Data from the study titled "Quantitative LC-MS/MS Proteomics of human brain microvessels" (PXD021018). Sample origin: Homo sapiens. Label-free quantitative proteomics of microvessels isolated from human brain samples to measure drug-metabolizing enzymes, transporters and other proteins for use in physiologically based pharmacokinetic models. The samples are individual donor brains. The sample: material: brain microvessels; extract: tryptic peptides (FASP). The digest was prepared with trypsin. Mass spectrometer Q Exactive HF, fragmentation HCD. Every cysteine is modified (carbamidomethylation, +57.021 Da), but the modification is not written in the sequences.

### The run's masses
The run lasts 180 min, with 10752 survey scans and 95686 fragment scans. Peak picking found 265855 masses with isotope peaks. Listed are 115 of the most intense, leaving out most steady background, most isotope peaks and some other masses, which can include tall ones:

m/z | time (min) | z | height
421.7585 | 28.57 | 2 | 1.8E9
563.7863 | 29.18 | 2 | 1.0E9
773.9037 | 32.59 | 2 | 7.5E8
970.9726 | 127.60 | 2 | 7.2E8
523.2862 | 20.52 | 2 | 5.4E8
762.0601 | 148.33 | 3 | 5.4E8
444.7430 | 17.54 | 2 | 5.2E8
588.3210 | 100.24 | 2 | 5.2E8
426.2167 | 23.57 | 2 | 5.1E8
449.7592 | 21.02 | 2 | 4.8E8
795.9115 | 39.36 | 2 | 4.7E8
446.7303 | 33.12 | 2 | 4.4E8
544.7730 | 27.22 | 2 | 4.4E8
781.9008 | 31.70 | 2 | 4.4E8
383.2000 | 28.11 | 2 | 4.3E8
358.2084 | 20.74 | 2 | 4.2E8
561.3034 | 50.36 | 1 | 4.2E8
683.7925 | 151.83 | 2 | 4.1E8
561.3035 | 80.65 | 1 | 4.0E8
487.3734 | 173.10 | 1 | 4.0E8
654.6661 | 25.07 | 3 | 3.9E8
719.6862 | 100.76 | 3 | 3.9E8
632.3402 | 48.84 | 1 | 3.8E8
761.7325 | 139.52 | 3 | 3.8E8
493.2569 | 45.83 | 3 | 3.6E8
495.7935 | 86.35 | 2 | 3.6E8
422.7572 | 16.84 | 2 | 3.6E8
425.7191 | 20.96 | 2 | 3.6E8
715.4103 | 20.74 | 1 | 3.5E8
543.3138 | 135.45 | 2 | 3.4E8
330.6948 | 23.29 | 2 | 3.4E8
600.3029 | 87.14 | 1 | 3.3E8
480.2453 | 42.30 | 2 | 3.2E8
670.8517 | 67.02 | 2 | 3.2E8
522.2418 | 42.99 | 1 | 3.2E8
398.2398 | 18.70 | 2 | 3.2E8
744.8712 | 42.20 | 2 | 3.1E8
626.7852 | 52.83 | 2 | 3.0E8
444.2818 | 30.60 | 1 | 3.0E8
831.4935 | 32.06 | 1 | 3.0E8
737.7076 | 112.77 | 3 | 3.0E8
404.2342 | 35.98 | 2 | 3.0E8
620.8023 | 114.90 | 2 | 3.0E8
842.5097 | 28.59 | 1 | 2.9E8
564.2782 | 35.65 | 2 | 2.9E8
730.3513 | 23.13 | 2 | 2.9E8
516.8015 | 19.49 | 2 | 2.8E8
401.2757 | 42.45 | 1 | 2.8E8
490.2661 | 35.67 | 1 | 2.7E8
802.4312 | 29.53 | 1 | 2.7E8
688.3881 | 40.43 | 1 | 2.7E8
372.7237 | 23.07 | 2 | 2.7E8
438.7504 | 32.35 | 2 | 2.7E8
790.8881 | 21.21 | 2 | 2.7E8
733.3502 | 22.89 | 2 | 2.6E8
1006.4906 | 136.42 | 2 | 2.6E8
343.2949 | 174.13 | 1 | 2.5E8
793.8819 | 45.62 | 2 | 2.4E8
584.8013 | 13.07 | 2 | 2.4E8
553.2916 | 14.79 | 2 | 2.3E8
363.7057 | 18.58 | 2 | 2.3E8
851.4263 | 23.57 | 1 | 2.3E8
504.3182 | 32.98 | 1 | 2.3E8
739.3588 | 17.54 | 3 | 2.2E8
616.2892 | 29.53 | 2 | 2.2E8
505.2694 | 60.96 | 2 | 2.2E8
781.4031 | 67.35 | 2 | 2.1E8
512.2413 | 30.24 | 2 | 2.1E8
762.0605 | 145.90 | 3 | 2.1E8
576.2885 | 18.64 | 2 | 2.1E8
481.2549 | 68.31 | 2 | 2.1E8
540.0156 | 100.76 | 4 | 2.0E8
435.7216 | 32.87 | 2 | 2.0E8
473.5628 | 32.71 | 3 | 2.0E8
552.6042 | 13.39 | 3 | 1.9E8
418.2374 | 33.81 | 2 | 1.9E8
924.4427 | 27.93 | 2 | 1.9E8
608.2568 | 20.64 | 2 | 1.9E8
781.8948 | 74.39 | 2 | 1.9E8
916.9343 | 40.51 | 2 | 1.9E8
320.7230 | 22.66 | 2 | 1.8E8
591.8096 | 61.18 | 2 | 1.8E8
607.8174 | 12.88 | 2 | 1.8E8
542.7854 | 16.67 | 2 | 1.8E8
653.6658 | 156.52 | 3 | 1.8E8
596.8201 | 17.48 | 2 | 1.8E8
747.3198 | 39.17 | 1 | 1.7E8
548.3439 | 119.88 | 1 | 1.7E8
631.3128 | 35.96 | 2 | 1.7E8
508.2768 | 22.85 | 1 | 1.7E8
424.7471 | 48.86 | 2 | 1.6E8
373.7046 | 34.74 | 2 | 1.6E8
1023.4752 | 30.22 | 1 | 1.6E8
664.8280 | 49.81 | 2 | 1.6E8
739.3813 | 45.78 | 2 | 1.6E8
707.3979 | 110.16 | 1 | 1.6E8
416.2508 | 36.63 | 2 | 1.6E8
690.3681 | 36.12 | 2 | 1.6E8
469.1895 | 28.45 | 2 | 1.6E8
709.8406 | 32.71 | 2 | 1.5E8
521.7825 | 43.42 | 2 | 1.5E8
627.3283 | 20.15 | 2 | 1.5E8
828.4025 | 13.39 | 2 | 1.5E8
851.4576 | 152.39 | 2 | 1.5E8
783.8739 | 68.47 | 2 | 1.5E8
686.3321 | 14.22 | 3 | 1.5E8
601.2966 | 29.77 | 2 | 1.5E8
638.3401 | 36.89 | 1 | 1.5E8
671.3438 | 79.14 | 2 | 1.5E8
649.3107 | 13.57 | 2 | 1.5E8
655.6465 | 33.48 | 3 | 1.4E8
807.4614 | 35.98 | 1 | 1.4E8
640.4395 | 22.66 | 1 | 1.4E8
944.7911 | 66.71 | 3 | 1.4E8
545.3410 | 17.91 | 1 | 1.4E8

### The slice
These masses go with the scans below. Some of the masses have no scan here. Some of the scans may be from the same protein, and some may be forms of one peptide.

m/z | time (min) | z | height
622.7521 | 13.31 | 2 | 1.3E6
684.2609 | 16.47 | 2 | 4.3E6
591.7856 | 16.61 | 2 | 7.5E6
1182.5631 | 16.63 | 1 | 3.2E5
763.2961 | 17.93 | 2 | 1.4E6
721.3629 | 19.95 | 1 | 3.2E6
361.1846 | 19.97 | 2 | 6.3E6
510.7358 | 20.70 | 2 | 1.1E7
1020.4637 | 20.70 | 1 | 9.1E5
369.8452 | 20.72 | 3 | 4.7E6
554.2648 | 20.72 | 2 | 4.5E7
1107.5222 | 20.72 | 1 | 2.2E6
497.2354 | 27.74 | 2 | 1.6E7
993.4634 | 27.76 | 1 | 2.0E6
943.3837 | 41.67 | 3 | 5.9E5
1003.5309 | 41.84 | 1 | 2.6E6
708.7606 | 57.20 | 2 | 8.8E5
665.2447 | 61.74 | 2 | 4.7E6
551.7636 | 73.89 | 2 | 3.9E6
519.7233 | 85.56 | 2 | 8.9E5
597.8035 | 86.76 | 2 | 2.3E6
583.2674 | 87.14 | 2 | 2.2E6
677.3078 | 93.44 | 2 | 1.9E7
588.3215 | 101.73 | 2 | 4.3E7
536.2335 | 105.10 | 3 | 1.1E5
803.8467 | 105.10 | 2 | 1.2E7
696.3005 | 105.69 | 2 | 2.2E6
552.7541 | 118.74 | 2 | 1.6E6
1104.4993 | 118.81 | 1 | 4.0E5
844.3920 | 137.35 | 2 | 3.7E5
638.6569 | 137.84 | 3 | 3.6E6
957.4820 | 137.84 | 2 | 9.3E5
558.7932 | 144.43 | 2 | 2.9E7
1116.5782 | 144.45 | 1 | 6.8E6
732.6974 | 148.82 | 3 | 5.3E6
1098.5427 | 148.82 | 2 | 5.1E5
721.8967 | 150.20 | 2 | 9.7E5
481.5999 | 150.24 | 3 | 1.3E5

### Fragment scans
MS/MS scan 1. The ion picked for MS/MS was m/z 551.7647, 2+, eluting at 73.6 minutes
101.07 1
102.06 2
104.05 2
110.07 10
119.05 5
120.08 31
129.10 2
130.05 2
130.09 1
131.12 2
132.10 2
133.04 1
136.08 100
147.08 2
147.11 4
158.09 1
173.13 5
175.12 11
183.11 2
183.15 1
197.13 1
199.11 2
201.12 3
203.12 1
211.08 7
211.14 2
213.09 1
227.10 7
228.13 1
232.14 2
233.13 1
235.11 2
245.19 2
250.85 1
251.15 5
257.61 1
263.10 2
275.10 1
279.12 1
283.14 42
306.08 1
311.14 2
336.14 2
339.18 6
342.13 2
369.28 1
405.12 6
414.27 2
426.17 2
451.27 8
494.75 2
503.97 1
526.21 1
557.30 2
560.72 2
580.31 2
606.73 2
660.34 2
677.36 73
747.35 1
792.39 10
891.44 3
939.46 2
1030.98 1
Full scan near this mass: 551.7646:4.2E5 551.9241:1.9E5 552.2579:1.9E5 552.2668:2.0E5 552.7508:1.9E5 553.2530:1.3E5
Top hit: YFDPELYR (99%)
Peak labels: 175.12 (y1 +R), 451.27 (y3 +LY), 580.31 (y4 +E), 677.36 (y5 +P), 339.18 (y5++), 792.39 (y6 +D), 939.46 (y7 +F), 311.14 (b2 +YF), 426.17 (b3 +D), 158.09 (y1-NH3), 660.34 (y5-NH3), 283.14 (a2), 199.11 (int. PE-CO), 213.09 (int. DP), 227.10 (int. PE), 235.11 (int. FD-CO), 263.10 (int. FD), 342.13 (int. DPE), 102.06 (E immonium), 120.08 (F immonium), 136.08 (Y immonium)

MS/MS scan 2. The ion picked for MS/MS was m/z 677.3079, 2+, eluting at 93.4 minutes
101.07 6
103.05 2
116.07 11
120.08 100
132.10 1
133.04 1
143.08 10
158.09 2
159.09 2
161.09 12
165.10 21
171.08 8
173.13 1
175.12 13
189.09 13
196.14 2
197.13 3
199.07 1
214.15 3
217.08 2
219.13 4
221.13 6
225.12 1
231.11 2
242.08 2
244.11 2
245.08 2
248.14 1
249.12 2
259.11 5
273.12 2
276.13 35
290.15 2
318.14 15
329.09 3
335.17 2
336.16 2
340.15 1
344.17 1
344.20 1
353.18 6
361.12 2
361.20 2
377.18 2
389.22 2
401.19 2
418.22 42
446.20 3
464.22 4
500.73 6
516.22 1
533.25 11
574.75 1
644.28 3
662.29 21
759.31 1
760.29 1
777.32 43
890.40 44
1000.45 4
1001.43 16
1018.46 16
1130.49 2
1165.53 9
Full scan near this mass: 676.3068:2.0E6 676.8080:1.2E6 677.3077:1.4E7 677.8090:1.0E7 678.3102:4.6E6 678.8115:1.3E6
Top hit: STFQIDEDGWR (99%)
Peak labels: 175.12 (y1 +R), 361.20 (y2 +W), 418.22 (y3 +G), 533.25 (y4 +D), 662.29 (y5 +E), 777.32 (y6 +D), 890.40 (y7 +I), 1018.46 (y8 +Q), 1165.53 (y9 +F), 189.09 (b2 +ST), 336.16 (b3 +F), 464.22 (b4 +Q), 158.09 (y1-NH3), 344.17 (y2-NH3), 401.19 (y3-NH3), 516.22 (y4-NH3), 644.28 (y5-H2O), 759.31 (y6-H2O), 760.29 (y6-NH3), 1000.45 (y8-H2O), 1001.43 (y8-NH3), 500.73 (y8-H2O++), 574.75 (y9-NH3++), 171.08 (b2-H2O), 318.14 (b3-H2O), 446.20 (b4-H2O), 161.09 (a2), 217.08 (int. DE-CO), 221.13 (int. TF-CO), 231.11 (int. TF-H2O), 244.11 (int. GW), 245.08 (int. DE), 248.14 (int. FQ-CO), 249.12 (int. TF), 276.13 (int. FQ), 377.18 (int. TFQ), 389.22 (int. FQI), 101.07 (Q immonium), 120.08 (F immonium), 159.09 (W immonium)

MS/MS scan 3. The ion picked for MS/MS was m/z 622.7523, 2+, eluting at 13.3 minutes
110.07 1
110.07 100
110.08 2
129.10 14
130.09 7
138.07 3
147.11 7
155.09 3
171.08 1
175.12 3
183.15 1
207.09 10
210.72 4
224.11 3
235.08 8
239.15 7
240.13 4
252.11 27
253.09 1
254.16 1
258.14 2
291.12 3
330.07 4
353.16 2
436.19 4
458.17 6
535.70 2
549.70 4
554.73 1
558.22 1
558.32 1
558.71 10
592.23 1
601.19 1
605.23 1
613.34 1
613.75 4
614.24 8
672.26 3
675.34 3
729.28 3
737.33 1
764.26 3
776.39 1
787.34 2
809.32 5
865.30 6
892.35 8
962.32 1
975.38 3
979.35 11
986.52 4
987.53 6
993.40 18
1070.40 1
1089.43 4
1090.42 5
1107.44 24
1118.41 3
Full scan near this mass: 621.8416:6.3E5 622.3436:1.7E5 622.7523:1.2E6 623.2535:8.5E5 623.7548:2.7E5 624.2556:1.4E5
Top hit: HNTYGVDCEK + a sodium ion in place of a proton (+21.982 Da) (site open) (90%)
Peak labels: 147.11 (y1 +K), 436.19 (y3 +CE), 672.26 (y5 +VD[+21.9819]), 729.28 (y6 +G), 892.35 (y7 +Y), 993.40 (y8 +T), 1107.44 (y9 +N), 252.11 (b2 +HN), 353.16 (b3 +T), 809.32 (b7), 549.70 (b9++ +CE), 129.10 (y1-H2O), 130.09 (y1-NH3), 258.14 (y2-H2O), 975.38 (y8-H2O), 1089.43 (y9-H2O), 1090.42 (y9-NH3), 235.08 (b2-NH3), 224.11 (a2), 613.75 (parent-H2O++), 614.24 (parent-NH3++), 110.07 (H immonium)

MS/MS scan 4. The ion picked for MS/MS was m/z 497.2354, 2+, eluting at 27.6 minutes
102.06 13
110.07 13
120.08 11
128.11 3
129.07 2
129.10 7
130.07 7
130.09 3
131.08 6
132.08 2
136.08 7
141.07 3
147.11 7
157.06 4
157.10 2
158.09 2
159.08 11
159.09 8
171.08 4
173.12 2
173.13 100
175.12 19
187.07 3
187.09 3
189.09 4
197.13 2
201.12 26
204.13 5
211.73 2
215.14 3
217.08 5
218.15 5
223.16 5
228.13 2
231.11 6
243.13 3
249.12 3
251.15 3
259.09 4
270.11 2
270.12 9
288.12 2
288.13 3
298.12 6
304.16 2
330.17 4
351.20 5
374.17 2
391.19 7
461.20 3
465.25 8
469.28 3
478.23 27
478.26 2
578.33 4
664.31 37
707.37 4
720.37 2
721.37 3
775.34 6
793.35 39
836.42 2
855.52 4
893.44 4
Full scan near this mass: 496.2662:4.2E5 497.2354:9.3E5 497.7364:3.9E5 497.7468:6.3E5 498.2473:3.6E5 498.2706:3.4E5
Top hit: SLEWSSER (99%)
Peak labels: 175.12 (y1 +R), 304.16 (y2 +E), 391.19 (y3 +S), 478.23 (y4 +S), 664.31 (y5 +W), 793.35 (y6 +E), 201.12 (b2 +SL), 330.17 (b3 +E), 158.09 (y1-NH3), 374.17 (y3-NH3), 461.20 (y4-NH3), 775.34 (y6-H2O), 173.13 (a2), 189.09 (int. SE-CO), 215.14 (int. LE-CO), 217.08 (int. SE), 243.13 (int. LE), 102.06 (E immonium), 159.09 (W immonium)

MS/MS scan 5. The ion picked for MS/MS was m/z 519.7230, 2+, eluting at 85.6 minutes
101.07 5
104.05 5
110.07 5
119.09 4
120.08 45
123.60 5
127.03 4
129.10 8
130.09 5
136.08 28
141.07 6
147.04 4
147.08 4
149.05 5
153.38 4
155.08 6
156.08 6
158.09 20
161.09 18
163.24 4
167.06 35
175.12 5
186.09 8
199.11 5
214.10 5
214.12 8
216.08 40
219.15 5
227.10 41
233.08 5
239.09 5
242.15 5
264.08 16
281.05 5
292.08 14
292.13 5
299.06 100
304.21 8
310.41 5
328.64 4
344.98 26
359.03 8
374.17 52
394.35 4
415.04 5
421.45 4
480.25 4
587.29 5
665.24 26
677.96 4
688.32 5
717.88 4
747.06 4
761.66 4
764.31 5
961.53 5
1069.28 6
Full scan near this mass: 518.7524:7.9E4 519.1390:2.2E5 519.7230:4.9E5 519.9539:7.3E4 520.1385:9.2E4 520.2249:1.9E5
Top hit: CMPEFVNAA (55%)
Peak labels: 161.09 (y2 +AA), 292.08 (b2 +CM), 665.24 (b5 +PEF), 764.31 (b6 +V), 264.08 (a2), 104.05 (M immonium), 120.08 (F immonium)

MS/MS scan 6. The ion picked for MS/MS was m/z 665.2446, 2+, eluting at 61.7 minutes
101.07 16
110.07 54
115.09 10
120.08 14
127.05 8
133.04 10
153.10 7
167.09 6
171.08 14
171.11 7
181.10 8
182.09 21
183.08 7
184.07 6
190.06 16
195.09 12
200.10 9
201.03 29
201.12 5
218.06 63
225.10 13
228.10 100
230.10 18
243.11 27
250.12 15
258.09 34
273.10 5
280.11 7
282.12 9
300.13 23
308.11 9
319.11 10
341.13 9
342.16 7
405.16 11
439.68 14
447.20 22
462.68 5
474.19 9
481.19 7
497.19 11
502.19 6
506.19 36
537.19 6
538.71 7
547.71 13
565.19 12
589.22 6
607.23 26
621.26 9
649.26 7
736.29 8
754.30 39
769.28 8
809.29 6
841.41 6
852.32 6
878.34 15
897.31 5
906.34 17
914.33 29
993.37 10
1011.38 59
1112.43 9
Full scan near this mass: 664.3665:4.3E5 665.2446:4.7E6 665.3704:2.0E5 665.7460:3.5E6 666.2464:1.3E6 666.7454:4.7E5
Top hit: GCTPCFCFGHS (99%)
Peak labels: 243.11 (y2 +HS), 300.13 (y3 +G), 447.20 (y4 +F), 607.23 (y5 +C), 754.30 (y6 +F), 914.33 (y7 +C), 1011.38 (y8 +P), 506.19 (y8++), 1112.43 (y9 +T), 218.06 (b2 +GC), 319.11 (b3 +T), 225.10 (y2-H2O), 282.12 (y3-H2O), 589.22 (y5-H2O), 736.29 (y6-H2O), 993.37 (y8-H2O), 497.19 (y8-H2O++), 547.71 (y9-H2O++), 190.06 (a2), 167.09 (int. GH-CO), 195.09 (int. GH), 230.10 (int. PC-CO), 258.09 (int. PC), 280.11 (int. CF-CO), 308.11 (int. CF), 342.16 (int. FGH), 405.16 (int. PCF), 502.19 (int. CFGH), 565.19 (int. PCFC), 769.28 (int. PCFCFG), 110.07 (H immonium), 120.08 (F immonium), 133.04 (C(cam) immonium)

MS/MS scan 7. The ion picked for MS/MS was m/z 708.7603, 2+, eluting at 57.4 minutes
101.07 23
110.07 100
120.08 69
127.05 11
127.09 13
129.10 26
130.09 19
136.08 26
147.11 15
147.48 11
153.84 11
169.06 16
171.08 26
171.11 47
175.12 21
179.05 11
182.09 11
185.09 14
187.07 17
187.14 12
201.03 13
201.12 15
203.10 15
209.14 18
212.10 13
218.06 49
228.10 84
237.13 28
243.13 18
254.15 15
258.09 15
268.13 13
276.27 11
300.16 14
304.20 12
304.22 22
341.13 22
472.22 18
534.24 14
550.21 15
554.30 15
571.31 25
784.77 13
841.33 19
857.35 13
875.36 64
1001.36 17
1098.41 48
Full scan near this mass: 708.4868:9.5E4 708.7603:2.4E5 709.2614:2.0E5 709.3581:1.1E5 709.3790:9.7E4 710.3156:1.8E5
Relative to scan 6, the neutral mass is about 87.03 Da heavier. Recurring here: scan 6's b2. Shifted by that mass: scan 6's y6 to 841.33 (y7 here), y7 to 1001.36 (y8 here), y8 to 1098.41 (y9 here).
Top hit: GCTPCFCFGHSS (90%)
Peak labels: 841.33 (y7), 1001.36 (y8 +C), 1098.41 (y9 +P), 218.06 (b2 +GC), 110.07 (H immonium), 120.08 (F immonium)

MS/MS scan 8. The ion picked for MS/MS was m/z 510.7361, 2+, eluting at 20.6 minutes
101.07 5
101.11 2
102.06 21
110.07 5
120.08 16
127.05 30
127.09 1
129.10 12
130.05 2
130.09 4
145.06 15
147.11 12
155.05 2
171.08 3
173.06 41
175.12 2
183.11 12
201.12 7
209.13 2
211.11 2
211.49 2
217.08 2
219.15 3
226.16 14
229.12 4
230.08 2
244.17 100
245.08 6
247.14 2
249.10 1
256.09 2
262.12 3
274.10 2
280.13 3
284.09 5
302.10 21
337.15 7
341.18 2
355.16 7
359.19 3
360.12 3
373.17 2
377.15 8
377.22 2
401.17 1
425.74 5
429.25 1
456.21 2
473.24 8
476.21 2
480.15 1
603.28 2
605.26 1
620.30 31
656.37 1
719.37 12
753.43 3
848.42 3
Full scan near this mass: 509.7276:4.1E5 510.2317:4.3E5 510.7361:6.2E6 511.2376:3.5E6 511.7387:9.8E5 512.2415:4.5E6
Top hit: GDEVFNDPK (99%)
Peak labels: 147.11 (y1 +K), 244.17 (y2 +P), 359.19 (y3 +D), 473.24 (y4 +N), 620.30 (y5 +F), 719.37 (y6 +V), 848.42 (y7 +E), 173.06 (b2 +GD), 302.10 (b3 +E), 401.17 (b4 +V), 129.10 (y1-H2O), 130.09 (y1-NH3), 226.16 (y2-H2O), 341.18 (y3-H2O), 456.21 (y4-NH3), 603.28 (y5-NH3), 155.05 (b2-H2O), 284.09 (b3-H2O), 145.06 (a2), 274.10 (a3), 373.17 (a4), 201.12 (int. EV-CO), 211.11 (int. EV-H2O), 217.08 (int. DE-CO), 219.15 (int. VF-CO), 229.12 (int. EV), 230.08 (int. ND), 245.08 (int. DE), 247.14 (int. VF), 262.12 (int. FN), 377.15 (int. FND), 476.21 (int. VFND), 101.11 (K immonium), 102.06 (E immonium), 120.08 (F immonium)

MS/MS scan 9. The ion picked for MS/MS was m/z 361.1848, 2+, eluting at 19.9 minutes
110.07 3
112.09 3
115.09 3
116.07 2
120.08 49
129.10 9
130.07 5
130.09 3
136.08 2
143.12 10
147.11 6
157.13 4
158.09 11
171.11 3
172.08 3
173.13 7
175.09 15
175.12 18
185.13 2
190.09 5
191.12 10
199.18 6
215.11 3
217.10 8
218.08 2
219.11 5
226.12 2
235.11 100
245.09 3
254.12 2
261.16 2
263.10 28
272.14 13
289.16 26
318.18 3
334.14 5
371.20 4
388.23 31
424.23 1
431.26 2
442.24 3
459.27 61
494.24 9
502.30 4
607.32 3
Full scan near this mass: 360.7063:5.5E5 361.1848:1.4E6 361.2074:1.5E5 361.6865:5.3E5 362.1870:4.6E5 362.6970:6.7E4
Top hit: DFAVGGR (95%)
Peak labels: 175.12 (y1 +R), 289.16 (y3 +GG), 388.23 (y4 +V), 459.27 (y5 +A), 263.10 (b2 +DF), 334.14 (b3 +A), 158.09 (y1-NH3), 215.11 (y2-NH3), 272.14 (y3-NH3), 371.20 (y4-NH3), 442.24 (y5-NH3), 245.09 (b2-H2O), 235.11 (a2), 143.12 (int. AV-CO), 171.11 (int. AV), 191.12 (int. FA-CO), 219.11 (int. FA), 112.09 (R-NH3 immonium), 120.08 (F immonium)

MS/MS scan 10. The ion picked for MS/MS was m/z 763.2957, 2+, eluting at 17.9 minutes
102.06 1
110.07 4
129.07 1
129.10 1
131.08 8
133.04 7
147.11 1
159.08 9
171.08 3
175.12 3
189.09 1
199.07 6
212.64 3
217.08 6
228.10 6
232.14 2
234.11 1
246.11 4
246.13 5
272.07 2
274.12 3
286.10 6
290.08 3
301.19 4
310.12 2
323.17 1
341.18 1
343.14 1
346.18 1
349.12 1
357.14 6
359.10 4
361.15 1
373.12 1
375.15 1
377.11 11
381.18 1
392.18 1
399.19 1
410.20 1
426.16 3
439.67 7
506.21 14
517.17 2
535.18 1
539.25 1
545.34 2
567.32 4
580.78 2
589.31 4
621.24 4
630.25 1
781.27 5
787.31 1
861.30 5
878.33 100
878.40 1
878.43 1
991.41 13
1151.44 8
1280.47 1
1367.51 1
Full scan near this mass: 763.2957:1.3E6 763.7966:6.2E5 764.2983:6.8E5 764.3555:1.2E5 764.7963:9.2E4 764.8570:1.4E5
Top hit: SASECLPCDCNGR (99%)
Peak labels: 175.12 (y1 +R), 232.14 (y2 +G), 346.18 (y3 +N), 506.21 (y4 +C), 621.24 (y5 +D), 781.27 (y6 +C), 878.33 (y7 +P), 439.67 (y7++), 991.41 (y8 +L), 1151.44 (y9 +C), 1280.47 (y10 +E), 1367.51 (y11 +S), 159.08 (b2 +SA), 246.11 (b3 +S), 375.15 (b4 +E), 535.18 (b5 +C), 861.30 (y7-NH3), 228.10 (b3-H2O), 357.14 (b4-H2O), 517.17 (b5-H2O), 630.25 (b6-H2O), 131.08 (a2), 189.09 (int. SE-CO), 199.07 (int. SE-H2O), 217.08 (int. SE), 246.13 (int. CL-CO), 272.07 (int. EC-H2O), 274.12 (int. CL), 290.08 (int. EC), 359.10 (int. SEC-H2O), 373.12 (int. PCD), 377.11 (int. SEC), 102.06 (E immonium), 133.04 (C(cam) immonium)

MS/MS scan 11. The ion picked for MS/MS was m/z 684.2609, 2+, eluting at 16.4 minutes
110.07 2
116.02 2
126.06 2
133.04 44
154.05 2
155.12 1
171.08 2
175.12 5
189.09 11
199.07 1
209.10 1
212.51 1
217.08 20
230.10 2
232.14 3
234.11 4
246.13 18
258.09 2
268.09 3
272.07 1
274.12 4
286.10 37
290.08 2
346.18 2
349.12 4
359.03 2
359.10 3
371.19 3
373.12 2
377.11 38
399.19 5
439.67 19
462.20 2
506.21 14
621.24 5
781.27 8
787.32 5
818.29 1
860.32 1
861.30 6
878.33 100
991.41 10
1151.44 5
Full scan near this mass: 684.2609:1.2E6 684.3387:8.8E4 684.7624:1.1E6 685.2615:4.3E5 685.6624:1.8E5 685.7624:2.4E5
Against scan 10, this peptide measures about 158.07 Da lighter. The peaks in common include that scan's y3, y4, y5, y6, y7, y7++, y8 and y9. Shifted by that mass: scan 10's b4 to 217.08 (b2 here), b5 to 377.11 (b3 here).
Top hit: SECLPCDCNGR (99%)
Peak labels: 175.12 (y1 +R), 232.14 (y2 +G), 346.18 (y3 +N), 506.21 (y4 +C), 621.24 (y5 +D), 781.27 (y6 +C), 878.33 (y7 +P), 439.67 (y7++), 991.41 (y8 +L), 1151.44 (y9 +C), 217.08 (b2 +SE), 377.11 (b3 +C), 860.32 (y7-H2O), 861.30 (y7-NH3), 199.07 (b2-H2O), 359.10 (b3-H2O), 189.09 (a2), 349.12 (a3), 230.10 (int. PC-CO), 246.13 (int. CL-CO), 258.09 (int. PC), 272.07 (int. EC-H2O), 274.12 (int. CL), 290.08 (int. EC), 373.12 (int. PCD), 133.04 (C(cam) immonium)

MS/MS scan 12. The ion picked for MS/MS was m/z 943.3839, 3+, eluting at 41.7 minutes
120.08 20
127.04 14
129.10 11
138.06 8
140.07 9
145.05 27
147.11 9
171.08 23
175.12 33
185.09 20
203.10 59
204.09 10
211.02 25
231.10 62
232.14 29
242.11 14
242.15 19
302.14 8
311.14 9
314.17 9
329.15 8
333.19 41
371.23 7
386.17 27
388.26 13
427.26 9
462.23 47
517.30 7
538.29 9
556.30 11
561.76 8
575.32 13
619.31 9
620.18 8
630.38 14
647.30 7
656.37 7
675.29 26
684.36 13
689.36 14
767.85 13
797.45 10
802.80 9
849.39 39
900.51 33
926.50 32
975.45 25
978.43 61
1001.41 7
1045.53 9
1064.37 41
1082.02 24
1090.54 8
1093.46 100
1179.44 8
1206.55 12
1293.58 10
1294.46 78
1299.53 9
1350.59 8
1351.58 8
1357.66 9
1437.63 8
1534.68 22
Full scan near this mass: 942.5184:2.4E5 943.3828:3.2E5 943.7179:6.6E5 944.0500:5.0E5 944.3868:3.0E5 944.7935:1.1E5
Top hit: TEAGCRPCSCDPSGSIDECNIETGR (99%)
Peak labels: 175.12 (y1 +R), 232.14 (y2 +G), 333.19 (y3 +T), 462.23 (y4 +E), 575.32 (y5 +I), 689.36 (y6 +N), 849.39 (y7 +C), 978.43 (y8 +E), 1093.46 (y9 +D), 1206.55 (y10 +I), 1293.58 (y11 +S), 1350.59 (y12 +G), 1437.63 (y13 +S), 1534.68 (y14 +P), 767.85 (y14++), 1299.53 (y23++), 231.10 (b2 +TE), 302.14 (b3 +A), 675.29 (b6 +GCR), 1179.44 (b10), 1294.46 (b11 +D), 329.15 (b6-H2O++), 1001.41 (b9-H2O), 802.80 (b15-H2O++), 203.10 (a2), 185.09 (int. PS), 242.11 (int. PSG), 620.18 (int. PCSCD), 1351.58 (y12 M+1)

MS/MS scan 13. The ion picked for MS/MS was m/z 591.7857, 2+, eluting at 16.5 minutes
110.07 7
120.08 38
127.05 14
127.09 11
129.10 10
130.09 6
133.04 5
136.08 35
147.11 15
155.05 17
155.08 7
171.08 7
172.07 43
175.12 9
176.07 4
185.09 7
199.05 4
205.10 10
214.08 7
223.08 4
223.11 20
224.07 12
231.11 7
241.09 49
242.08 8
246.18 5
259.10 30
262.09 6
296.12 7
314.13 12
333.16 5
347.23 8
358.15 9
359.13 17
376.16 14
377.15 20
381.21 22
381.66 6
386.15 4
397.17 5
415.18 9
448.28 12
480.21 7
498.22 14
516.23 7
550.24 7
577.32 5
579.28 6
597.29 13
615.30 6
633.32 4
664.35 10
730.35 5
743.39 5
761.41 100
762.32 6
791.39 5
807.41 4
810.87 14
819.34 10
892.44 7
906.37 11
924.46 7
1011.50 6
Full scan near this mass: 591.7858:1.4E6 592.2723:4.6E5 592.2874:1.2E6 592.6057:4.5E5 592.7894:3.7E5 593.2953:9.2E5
Top hit: GNSYPSETTVK (99%)
Peak labels: 147.11 (y1 +K), 246.18 (y2 +V), 347.23 (y3 +T), 448.28 (y4 +T), 577.32 (y5 +E), 664.35 (y6 +S), 761.41 (y7 +P), 381.21 (y7++), 924.46 (y8 +Y), 1011.50 (y9 +S), 172.07 (b2 +GN), 259.10 (b3 +S), 129.10 (y1-H2O), 130.09 (y1-NH3), 743.39 (y7-H2O), 155.05 (b2-NH3), 241.09 (b3-H2O), 242.08 (b3-NH3), 231.11 (a3), 185.09 (int. PS), 296.12 (int. PSE-H2O), 314.13 (int. PSE), 415.18 (int. PSET), 516.23 (int. PSETT), 615.30 (int. PSETTV), 136.08 (Y immonium)

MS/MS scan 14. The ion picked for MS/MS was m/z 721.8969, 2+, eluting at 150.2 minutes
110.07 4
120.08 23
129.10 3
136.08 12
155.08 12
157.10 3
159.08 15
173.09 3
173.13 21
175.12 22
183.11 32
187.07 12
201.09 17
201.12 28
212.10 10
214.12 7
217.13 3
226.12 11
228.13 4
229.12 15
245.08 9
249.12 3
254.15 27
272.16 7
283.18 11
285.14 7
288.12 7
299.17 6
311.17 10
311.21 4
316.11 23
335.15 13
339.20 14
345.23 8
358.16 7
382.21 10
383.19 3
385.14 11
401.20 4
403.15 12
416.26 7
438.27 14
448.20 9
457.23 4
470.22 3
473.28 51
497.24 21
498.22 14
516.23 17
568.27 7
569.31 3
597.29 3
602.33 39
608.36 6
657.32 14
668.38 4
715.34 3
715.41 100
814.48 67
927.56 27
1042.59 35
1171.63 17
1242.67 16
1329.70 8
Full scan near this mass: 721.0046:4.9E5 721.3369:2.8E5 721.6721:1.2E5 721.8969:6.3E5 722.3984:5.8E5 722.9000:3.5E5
Top hit: LSAEDLVLEGAGLR (99%)
Peak labels: 175.12 (y1 +R), 345.23 (y3 +GL), 416.26 (y4 +A), 473.28 (y5 +G), 602.33 (y6 +E), 715.41 (y7 +L), 814.48 (y8 +V), 927.56 (y9 +L), 1042.59 (y10 +D), 1171.63 (y11 +E), 1242.67 (y12 +A), 1329.70 (y13 +S), 201.12 (b2 +LS), 272.16 (b3 +A), 401.20 (b4 +E), 516.23 (b5 +D), 183.11 (b2-H2O), 254.15 (b3-H2O), 383.19 (b4-H2O), 498.22 (b5-H2O), 173.13 (a2), 159.08 (int. SA), 173.09 (int. AE-CO), 187.07 (int. EG), 201.09 (int. AE), 229.12 (int. DL), 245.08 (int. ED), 288.12 (int. SAE), 299.17 (int. GAGL), 316.11 (int. AED), 358.16 (int. EDL), 403.15 (int. SAED), 457.23 (int. EDLV)

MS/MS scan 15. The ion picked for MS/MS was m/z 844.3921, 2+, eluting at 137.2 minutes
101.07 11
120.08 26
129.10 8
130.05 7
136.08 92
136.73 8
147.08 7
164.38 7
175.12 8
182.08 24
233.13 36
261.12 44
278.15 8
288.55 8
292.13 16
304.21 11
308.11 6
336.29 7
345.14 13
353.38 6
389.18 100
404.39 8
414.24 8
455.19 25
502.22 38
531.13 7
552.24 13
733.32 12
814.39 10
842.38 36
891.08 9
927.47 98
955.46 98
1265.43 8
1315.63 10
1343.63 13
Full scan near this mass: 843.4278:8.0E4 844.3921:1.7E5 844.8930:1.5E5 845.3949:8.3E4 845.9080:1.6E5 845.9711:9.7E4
Top hit: TREDGPWIPYQYY (90%)
Peak labels: 182.08 (y1 +Y), 345.14 (y2 +Y), 733.32 (y5 +PYQ), 502.22 (b4), 842.38 (b7 +GPW), 955.46 (b8 +I), 1343.63 (b11 +PYQ), 455.19 (y3-H2O), 814.39 (a7), 927.47 (a8), 389.18 (int. PYQ), 552.24 (int. PYQY), 101.07 (Q immonium), 136.08 (Y immonium)

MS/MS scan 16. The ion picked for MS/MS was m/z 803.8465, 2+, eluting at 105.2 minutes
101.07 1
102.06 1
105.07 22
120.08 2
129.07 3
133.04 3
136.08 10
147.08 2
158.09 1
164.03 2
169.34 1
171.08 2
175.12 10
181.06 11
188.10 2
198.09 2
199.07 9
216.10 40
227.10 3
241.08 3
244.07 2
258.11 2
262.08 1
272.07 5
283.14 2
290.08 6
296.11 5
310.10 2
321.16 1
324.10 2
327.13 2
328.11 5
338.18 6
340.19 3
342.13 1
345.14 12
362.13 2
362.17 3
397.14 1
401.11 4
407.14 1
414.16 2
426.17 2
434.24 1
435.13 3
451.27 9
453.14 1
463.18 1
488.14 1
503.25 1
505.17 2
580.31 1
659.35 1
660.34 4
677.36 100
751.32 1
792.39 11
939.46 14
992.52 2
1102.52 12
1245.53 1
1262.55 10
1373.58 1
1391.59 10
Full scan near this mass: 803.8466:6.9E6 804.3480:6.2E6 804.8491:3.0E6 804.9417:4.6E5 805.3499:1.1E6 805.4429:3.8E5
Against scan 1, the neutral mass is about 504.16 Da heavier. The peaks in common include that scan's y1, y3, y4, y5, y6 and y7.
Top hit: SQECYFDPELYR (99%)
Peak labels: 175.12 (y1 +R), 338.18 (y2 +Y), 451.27 (y3 +L), 580.31 (y4 +E), 677.36 (y5 +P), 792.39 (y6 +D), 939.46 (y7 +F), 1102.52 (y8 +Y), 1262.55 (y9 +C), 1391.59 (y10 +E), 216.10 (b2 +SQ), 345.14 (b3 +E), 505.17 (b4 +C), 158.09 (y1-NH3), 321.16 (y2-NH3), 434.24 (y3-NH3), 659.35 (y5-H2O), 660.34 (y5-NH3), 1245.53 (y9-NH3), 1373.58 (y10-H2O), 751.32 (y11-H2O++), 198.09 (b2-H2O), 199.07 (b2-NH3), 327.13 (b3-H2O), 328.11 (b3-NH3), 488.14 (b4-NH3), 188.10 (a2), 227.10 (int. PE), 258.11 (int. QE), 262.08 (int. EC-CO), 272.07 (int. EC-H2O), 290.08 (int. EC), 296.11 (int. CY-CO), 324.10 (int. CY), 340.19 (int. PEL), 342.13 (int. DPE), 426.17 (int. YFD), 435.13 (int. ECY-H2O), 453.14 (int. ECY), 503.25 (int. PELY), 101.07 (Q immonium), 102.06 (E immonium), 120.08 (F immonium), 133.04 (C(cam) immonium), 136.08 (Y immonium)

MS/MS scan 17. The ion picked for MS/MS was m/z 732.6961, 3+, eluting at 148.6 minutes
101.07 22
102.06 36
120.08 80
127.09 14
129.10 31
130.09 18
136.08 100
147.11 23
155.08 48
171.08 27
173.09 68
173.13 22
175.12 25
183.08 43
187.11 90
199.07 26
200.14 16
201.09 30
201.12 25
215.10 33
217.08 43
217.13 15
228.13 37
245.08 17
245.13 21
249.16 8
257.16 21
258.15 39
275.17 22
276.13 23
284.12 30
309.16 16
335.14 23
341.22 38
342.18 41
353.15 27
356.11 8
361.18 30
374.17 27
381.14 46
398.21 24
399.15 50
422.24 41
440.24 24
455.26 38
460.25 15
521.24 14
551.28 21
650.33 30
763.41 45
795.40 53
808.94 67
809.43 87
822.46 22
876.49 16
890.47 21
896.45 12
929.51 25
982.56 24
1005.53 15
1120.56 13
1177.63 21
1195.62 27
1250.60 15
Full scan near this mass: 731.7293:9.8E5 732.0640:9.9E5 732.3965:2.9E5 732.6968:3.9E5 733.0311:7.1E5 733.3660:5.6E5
Top hit: EATDYPWRPALTPFEFQK (99%)
Peak labels: 147.11 (y1 +K), 275.17 (y2 +Q), 422.24 (y3 +F), 551.28 (y4 +E), 795.40 (y6 +PF), 398.21 (y6++), 896.45 (y7 +T), 1177.63 (y10 +PAL), 808.94 (y13++ +PWR), 890.47 (y14++ +Y), 201.09 (b2 +EA), 129.10 (y1-H2O), 130.09 (y1-NH3), 257.16 (y2-H2O), 258.15 (y2-NH3), 183.08 (b2-H2O), 284.12 (b3-H2O), 399.15 (b4-H2O), 102.06 (a1), 173.09 (a2), 374.17 (int. PFE), 440.24 (int. PWR), 521.24 (int. PFEF), 101.07 (Q immonium), 120.08 (F immonium), 136.08 (Y immonium), 809.43 (y13++ M+1)

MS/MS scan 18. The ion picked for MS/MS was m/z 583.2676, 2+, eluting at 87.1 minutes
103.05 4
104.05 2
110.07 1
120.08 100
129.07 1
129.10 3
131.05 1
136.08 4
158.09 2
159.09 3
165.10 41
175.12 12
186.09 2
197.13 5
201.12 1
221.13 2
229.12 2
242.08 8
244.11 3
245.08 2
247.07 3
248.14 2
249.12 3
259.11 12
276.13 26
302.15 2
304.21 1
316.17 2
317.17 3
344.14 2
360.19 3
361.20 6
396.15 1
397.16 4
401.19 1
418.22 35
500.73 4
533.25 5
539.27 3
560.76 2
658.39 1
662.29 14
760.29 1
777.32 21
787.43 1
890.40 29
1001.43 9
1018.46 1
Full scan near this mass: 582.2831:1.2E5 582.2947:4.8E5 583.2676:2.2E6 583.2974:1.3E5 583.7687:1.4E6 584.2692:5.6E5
Compared with scan 2, this peptide measures about 188.08 Da lighter. Shared peaks include that scan's y1, y2, y3, y4, y5, y6, y7 and y8. Moved by the same mass: scan 2's b4 to 276.13 (b2 here).
Top hit: FQIDEDGWR (99%)
Peak labels: 175.12 (y1 +R), 361.20 (y2 +W), 418.22 (y3 +G), 533.25 (y4 +D), 662.29 (y5 +E), 777.32 (y6 +D), 890.40 (y7 +I), 1018.46 (y8 +Q), 276.13 (b2 +FQ), 158.09 (y1-NH3), 401.19 (y3-NH3), 760.29 (y6-NH3), 1001.43 (y8-NH3), 500.73 (y8-H2O++), 259.11 (b2-NH3), 248.14 (a2), 201.12 (int. ID-CO), 229.12 (int. ID), 244.11 (int. GW), 245.08 (int. DE), 120.08 (F immonium), 159.09 (W immonium)

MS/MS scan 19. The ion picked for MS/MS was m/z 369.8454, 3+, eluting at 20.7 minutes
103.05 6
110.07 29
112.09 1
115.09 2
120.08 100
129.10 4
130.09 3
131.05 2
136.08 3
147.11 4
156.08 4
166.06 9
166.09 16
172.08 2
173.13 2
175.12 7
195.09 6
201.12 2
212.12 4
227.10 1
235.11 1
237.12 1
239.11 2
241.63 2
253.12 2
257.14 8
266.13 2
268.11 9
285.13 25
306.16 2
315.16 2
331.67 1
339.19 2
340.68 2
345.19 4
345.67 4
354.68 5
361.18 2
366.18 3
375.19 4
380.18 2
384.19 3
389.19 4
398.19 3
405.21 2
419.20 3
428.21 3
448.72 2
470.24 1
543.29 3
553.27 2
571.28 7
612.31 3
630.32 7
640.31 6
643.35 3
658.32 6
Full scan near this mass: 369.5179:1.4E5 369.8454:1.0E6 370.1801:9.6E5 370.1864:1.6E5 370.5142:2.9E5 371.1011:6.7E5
Top hit: FHTSRPESF (95%)
Peak labels: 166.09 (y1 +F), 253.12 (y2 +S), 285.13 (b2 +FH), 315.16 (b5++ +TSR), 428.21 (b7++ +PE), 235.11 (y2-H2O), 306.16 (b5-H2O++), 419.20 (b7-H2O++), 257.14 (a2), 227.10 (int. PE), 239.11 (int. HT), 345.19 (int. TSR), 470.24 (int. SRPE), 110.07 (H immonium), 112.09 (R-NH3 immonium), 120.08 (F immonium)

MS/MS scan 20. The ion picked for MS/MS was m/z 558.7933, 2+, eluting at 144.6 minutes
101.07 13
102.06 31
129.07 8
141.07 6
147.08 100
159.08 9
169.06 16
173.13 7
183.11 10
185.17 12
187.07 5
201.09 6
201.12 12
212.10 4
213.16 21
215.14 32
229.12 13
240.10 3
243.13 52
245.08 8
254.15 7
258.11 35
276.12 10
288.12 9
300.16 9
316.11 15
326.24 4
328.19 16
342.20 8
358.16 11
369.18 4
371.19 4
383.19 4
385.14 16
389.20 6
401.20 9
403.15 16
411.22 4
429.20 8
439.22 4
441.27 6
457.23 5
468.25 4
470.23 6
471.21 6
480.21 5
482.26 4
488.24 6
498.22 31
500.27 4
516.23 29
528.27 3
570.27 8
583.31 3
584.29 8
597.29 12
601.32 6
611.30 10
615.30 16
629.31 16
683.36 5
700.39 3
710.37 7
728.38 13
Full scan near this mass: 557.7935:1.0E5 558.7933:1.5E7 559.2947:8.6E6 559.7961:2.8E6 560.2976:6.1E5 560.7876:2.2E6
Against scan 14, the neutral mass is about 326.21 Da lighter. Recurring here: scan 14's b2, b4 and b5. Moved by the same mass: that scan's y5 to 147.08 (y2 here), y6 to 276.12 (y3 here), y7 to 389.20 (y4 here).
Top hit: LSAEDLVLEGA (99%)
Peak labels: 147.08 (y2 +GA), 276.12 (y3 +E), 389.20 (y4 +L), 201.12 (b2 +LS), 401.20 (b4 +AE), 516.23 (b5 +D), 629.31 (b6 +L), 728.38 (b7 +V), 129.07 (y2-H2O), 258.11 (y3-H2O), 371.19 (y4-H2O), 183.11 (b2-H2O), 254.15 (b3-H2O), 383.19 (b4-H2O), 498.22 (b5-H2O), 611.30 (b6-H2O), 710.37 (b7-H2O), 173.13 (a2), 488.24 (a5), 601.32 (a6), 700.39 (a7), 288.12 (int. SAE), 300.16 (int. LEG), 316.11 (int. AED), 326.24 (int. LVL), 328.19 (int. DLV), 342.20 (int. VLE), 358.16 (int. EDL), 403.15 (int. SAED), 429.20 (int. AEDL), 441.27 (int. DLVL), 457.23 (int. EDLV), 102.06 (E immonium)

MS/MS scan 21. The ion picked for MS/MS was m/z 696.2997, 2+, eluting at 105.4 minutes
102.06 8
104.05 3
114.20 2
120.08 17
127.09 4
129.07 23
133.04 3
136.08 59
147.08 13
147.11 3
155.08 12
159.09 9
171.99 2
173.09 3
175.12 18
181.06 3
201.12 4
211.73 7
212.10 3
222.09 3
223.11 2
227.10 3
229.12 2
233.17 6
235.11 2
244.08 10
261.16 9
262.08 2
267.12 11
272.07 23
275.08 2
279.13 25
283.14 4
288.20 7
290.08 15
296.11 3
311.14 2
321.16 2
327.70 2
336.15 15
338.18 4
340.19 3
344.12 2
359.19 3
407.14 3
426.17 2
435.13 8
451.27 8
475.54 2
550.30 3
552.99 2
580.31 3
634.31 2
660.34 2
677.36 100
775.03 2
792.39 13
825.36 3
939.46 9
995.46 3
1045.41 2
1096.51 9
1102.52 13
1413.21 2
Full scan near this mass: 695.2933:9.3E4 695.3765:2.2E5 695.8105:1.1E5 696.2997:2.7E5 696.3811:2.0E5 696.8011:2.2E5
Against scan 16, this peptide measures about 215.09 Da lighter. Shared peaks include scan 16's y1, y2, y3, y4, y5, y6, y7 and y8. Moved by the same mass: scan 16's b4 to 290.08 (b2 here).
Top hit: ECYFDPELYR (99%)
Peak labels: 175.12 (y1 +R), 338.18 (y2 +Y), 451.27 (y3 +L), 580.31 (y4 +E), 677.36 (y5 +P), 792.39 (y6 +D), 939.46 (y7 +F), 1102.52 (y8 +Y), 290.08 (b2 +EC), 321.16 (y2-NH3), 660.34 (y5-NH3), 272.07 (b2-H2O), 435.13 (b3-H2O), 102.06 (a1), 262.08 (a2), 227.10 (int. PE), 283.14 (int. YF-CO), 311.14 (int. YF), 340.19 (int. PEL), 426.17 (int. YFD), 120.08 (F immonium), 133.04 (C(cam) immonium), 136.08 (Y immonium)

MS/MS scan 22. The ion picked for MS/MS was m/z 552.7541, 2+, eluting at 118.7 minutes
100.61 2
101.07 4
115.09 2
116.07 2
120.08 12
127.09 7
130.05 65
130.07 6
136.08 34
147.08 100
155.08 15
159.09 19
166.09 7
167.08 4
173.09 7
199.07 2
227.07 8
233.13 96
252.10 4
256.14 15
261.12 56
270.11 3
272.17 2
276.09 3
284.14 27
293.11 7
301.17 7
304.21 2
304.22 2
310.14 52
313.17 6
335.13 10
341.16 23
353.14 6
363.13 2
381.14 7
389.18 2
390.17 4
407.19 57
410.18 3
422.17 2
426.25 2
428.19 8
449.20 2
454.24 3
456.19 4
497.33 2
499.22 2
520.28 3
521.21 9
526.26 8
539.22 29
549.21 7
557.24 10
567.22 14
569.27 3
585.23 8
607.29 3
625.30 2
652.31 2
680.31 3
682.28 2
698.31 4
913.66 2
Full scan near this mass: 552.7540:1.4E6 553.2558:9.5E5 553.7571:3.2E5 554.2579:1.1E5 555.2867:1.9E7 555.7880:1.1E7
Top hit: EDGPWIPYQ (98%)
Peak labels: 147.08 (y1 +Q), 310.14 (y2 +Y), 407.19 (y3 +P), 520.28 (y4 +I), 585.23 (b5), 698.31 (b6 +I), 130.05 (y1-NH3), 293.11 (y2-NH3), 389.18 (y3-H2O), 390.17 (y3-NH3), 227.07 (b2-H2O), 381.14 (b4-H2O), 567.22 (b5-H2O), 680.31 (b6-H2O), 557.24 (a5), 127.09 (int. GP-CO), 155.08 (int. GP), 233.13 (int. PY-CO), 256.14 (int. PW-CO), 261.12 (int. PY), 270.11 (int. DGP), 284.14 (int. PW), 341.16 (int. GPW), 454.24 (int. GPWI), 456.19 (int. DGPW), 101.07 (Q immonium), 136.08 (Y immonium), 159.09 (W immonium)

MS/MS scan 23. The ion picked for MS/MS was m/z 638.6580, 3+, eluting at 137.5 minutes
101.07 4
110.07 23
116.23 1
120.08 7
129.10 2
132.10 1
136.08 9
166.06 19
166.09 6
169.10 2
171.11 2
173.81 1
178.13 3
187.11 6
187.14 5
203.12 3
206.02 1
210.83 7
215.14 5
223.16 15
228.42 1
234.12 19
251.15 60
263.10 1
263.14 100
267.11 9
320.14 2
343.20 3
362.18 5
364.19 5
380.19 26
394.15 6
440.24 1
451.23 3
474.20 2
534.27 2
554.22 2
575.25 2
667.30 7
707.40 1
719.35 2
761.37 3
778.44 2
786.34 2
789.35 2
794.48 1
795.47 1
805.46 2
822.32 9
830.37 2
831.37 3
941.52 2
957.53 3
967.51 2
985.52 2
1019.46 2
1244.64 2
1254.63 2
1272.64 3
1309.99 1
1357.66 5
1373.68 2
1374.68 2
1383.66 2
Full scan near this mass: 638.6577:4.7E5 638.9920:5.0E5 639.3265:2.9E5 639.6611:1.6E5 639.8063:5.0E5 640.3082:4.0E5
Top hit: LHEATDYPWRPALTPF (99%)
Peak labels: 166.09 (y1 +F), 263.14 (y2 +P), 364.19 (y3 +T), 251.15 (b2 +LH), 380.19 (b3 +E), 451.23 (b4 +A), 667.30 (b6 +TD), 830.37 (b7 +Y), 719.35 (b12++), 362.18 (b3-H2O), 534.27 (b5-H2O), 223.16 (a2), 169.10 (int. PA), 187.14 (int. LT-CO), 215.14 (int. LT), 267.11 (int. HE), 440.24 (int. PWR), 110.07 (H immonium), 120.08 (F immonium), 136.08 (Y immonium)

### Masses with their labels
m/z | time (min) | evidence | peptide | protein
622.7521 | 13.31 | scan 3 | HNTYGVDCEK with a sodium ion in place of a proton (+21.982 Da) (unlocalised) | LAMC1
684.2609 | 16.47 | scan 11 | SECLPCDCNGR | LAMC1
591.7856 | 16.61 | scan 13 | GNSYPSETTVK | LAMC1
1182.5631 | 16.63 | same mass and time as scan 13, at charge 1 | GNSYPSETTVK | LAMC1
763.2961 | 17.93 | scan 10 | SASECLPCDCNGR | LAMC1
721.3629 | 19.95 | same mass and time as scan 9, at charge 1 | DFAVGGR | LAMC1
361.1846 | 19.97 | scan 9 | DFAVGGR | LAMC1
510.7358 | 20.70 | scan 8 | GDEVFNDPK | LAMC1
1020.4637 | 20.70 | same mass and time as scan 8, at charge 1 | GDEVFNDPK | LAMC1
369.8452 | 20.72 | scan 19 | FHTSRPESF | LAMC1 (or a close relative)
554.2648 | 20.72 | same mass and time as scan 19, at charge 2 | FHTSRPESF | LAMC1 (or a close relative)
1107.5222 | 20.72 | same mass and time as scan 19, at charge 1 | FHTSRPESF | LAMC1 (or a close relative)
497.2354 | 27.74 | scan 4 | SLEWSSER | LAMC1
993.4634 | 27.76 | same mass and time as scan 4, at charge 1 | SLEWSSER | LAMC1
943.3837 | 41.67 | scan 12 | TEAGCRPCSCDPSGSIDECNIETGR | LAMC1
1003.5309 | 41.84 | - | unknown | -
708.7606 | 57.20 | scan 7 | GCTPCFCFGHSS | LAMC1
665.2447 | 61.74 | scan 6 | GCTPCFCFGHS | LAMC1
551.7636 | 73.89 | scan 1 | YFDPELYR | LAMC1
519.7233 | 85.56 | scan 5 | CMPEFVNAA (uncertain) | LAMC1, if the peptide is right
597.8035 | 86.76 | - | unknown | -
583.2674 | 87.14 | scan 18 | FQIDEDGWR | LAMC1
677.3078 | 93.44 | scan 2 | STFQIDEDGWR | LAMC1
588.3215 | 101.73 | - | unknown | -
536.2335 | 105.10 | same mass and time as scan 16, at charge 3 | SQECYFDPELYR | LAMC1
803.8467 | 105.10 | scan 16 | SQECYFDPELYR | LAMC1
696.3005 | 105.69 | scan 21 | ECYFDPELYR | LAMC1
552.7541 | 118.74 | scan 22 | EDGPWIPYQ | LAMC1
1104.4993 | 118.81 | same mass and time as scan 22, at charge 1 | EDGPWIPYQ | LAMC1
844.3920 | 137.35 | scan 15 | TREDGPWIPYQYY | LAMC1
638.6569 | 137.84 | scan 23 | LHEATDYPWRPALTPF | LAMC1
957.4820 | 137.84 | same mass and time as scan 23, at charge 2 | LHEATDYPWRPALTPF | LAMC1
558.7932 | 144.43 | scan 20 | LSAEDLVLEGA | LAMC1
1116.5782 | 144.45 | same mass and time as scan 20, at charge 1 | LSAEDLVLEGA | LAMC1
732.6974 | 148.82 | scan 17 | EATDYPWRPALTPFEFQK | LAMC1
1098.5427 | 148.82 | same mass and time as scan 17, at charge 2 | EATDYPWRPALTPFEFQK | LAMC1
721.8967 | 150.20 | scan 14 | LSAEDLVLEGAGLR | LAMC1
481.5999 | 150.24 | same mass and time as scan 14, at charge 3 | LSAEDLVLEGAGLR | LAMC1

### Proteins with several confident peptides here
- Scans 1, 2, 3, 4, 6, 7, 8, 9, 10, 11, 12, 13, 14, 15, 16, 17, 18, 19, 20, 21, 22 and 23: 22 peptides of Laminin subunit gamma-1 (LAMC1, P11047). These scans cover residues 152-160, 166-178, 260-268, 279-285, 309-318, 335-359, 438-462, 491-502, 517-527, 537-544, 590-603, 612-622 and 627-646 of its 1609 residues. 1 of the peptides could also come from a close relative. Scan 5 may belong here too.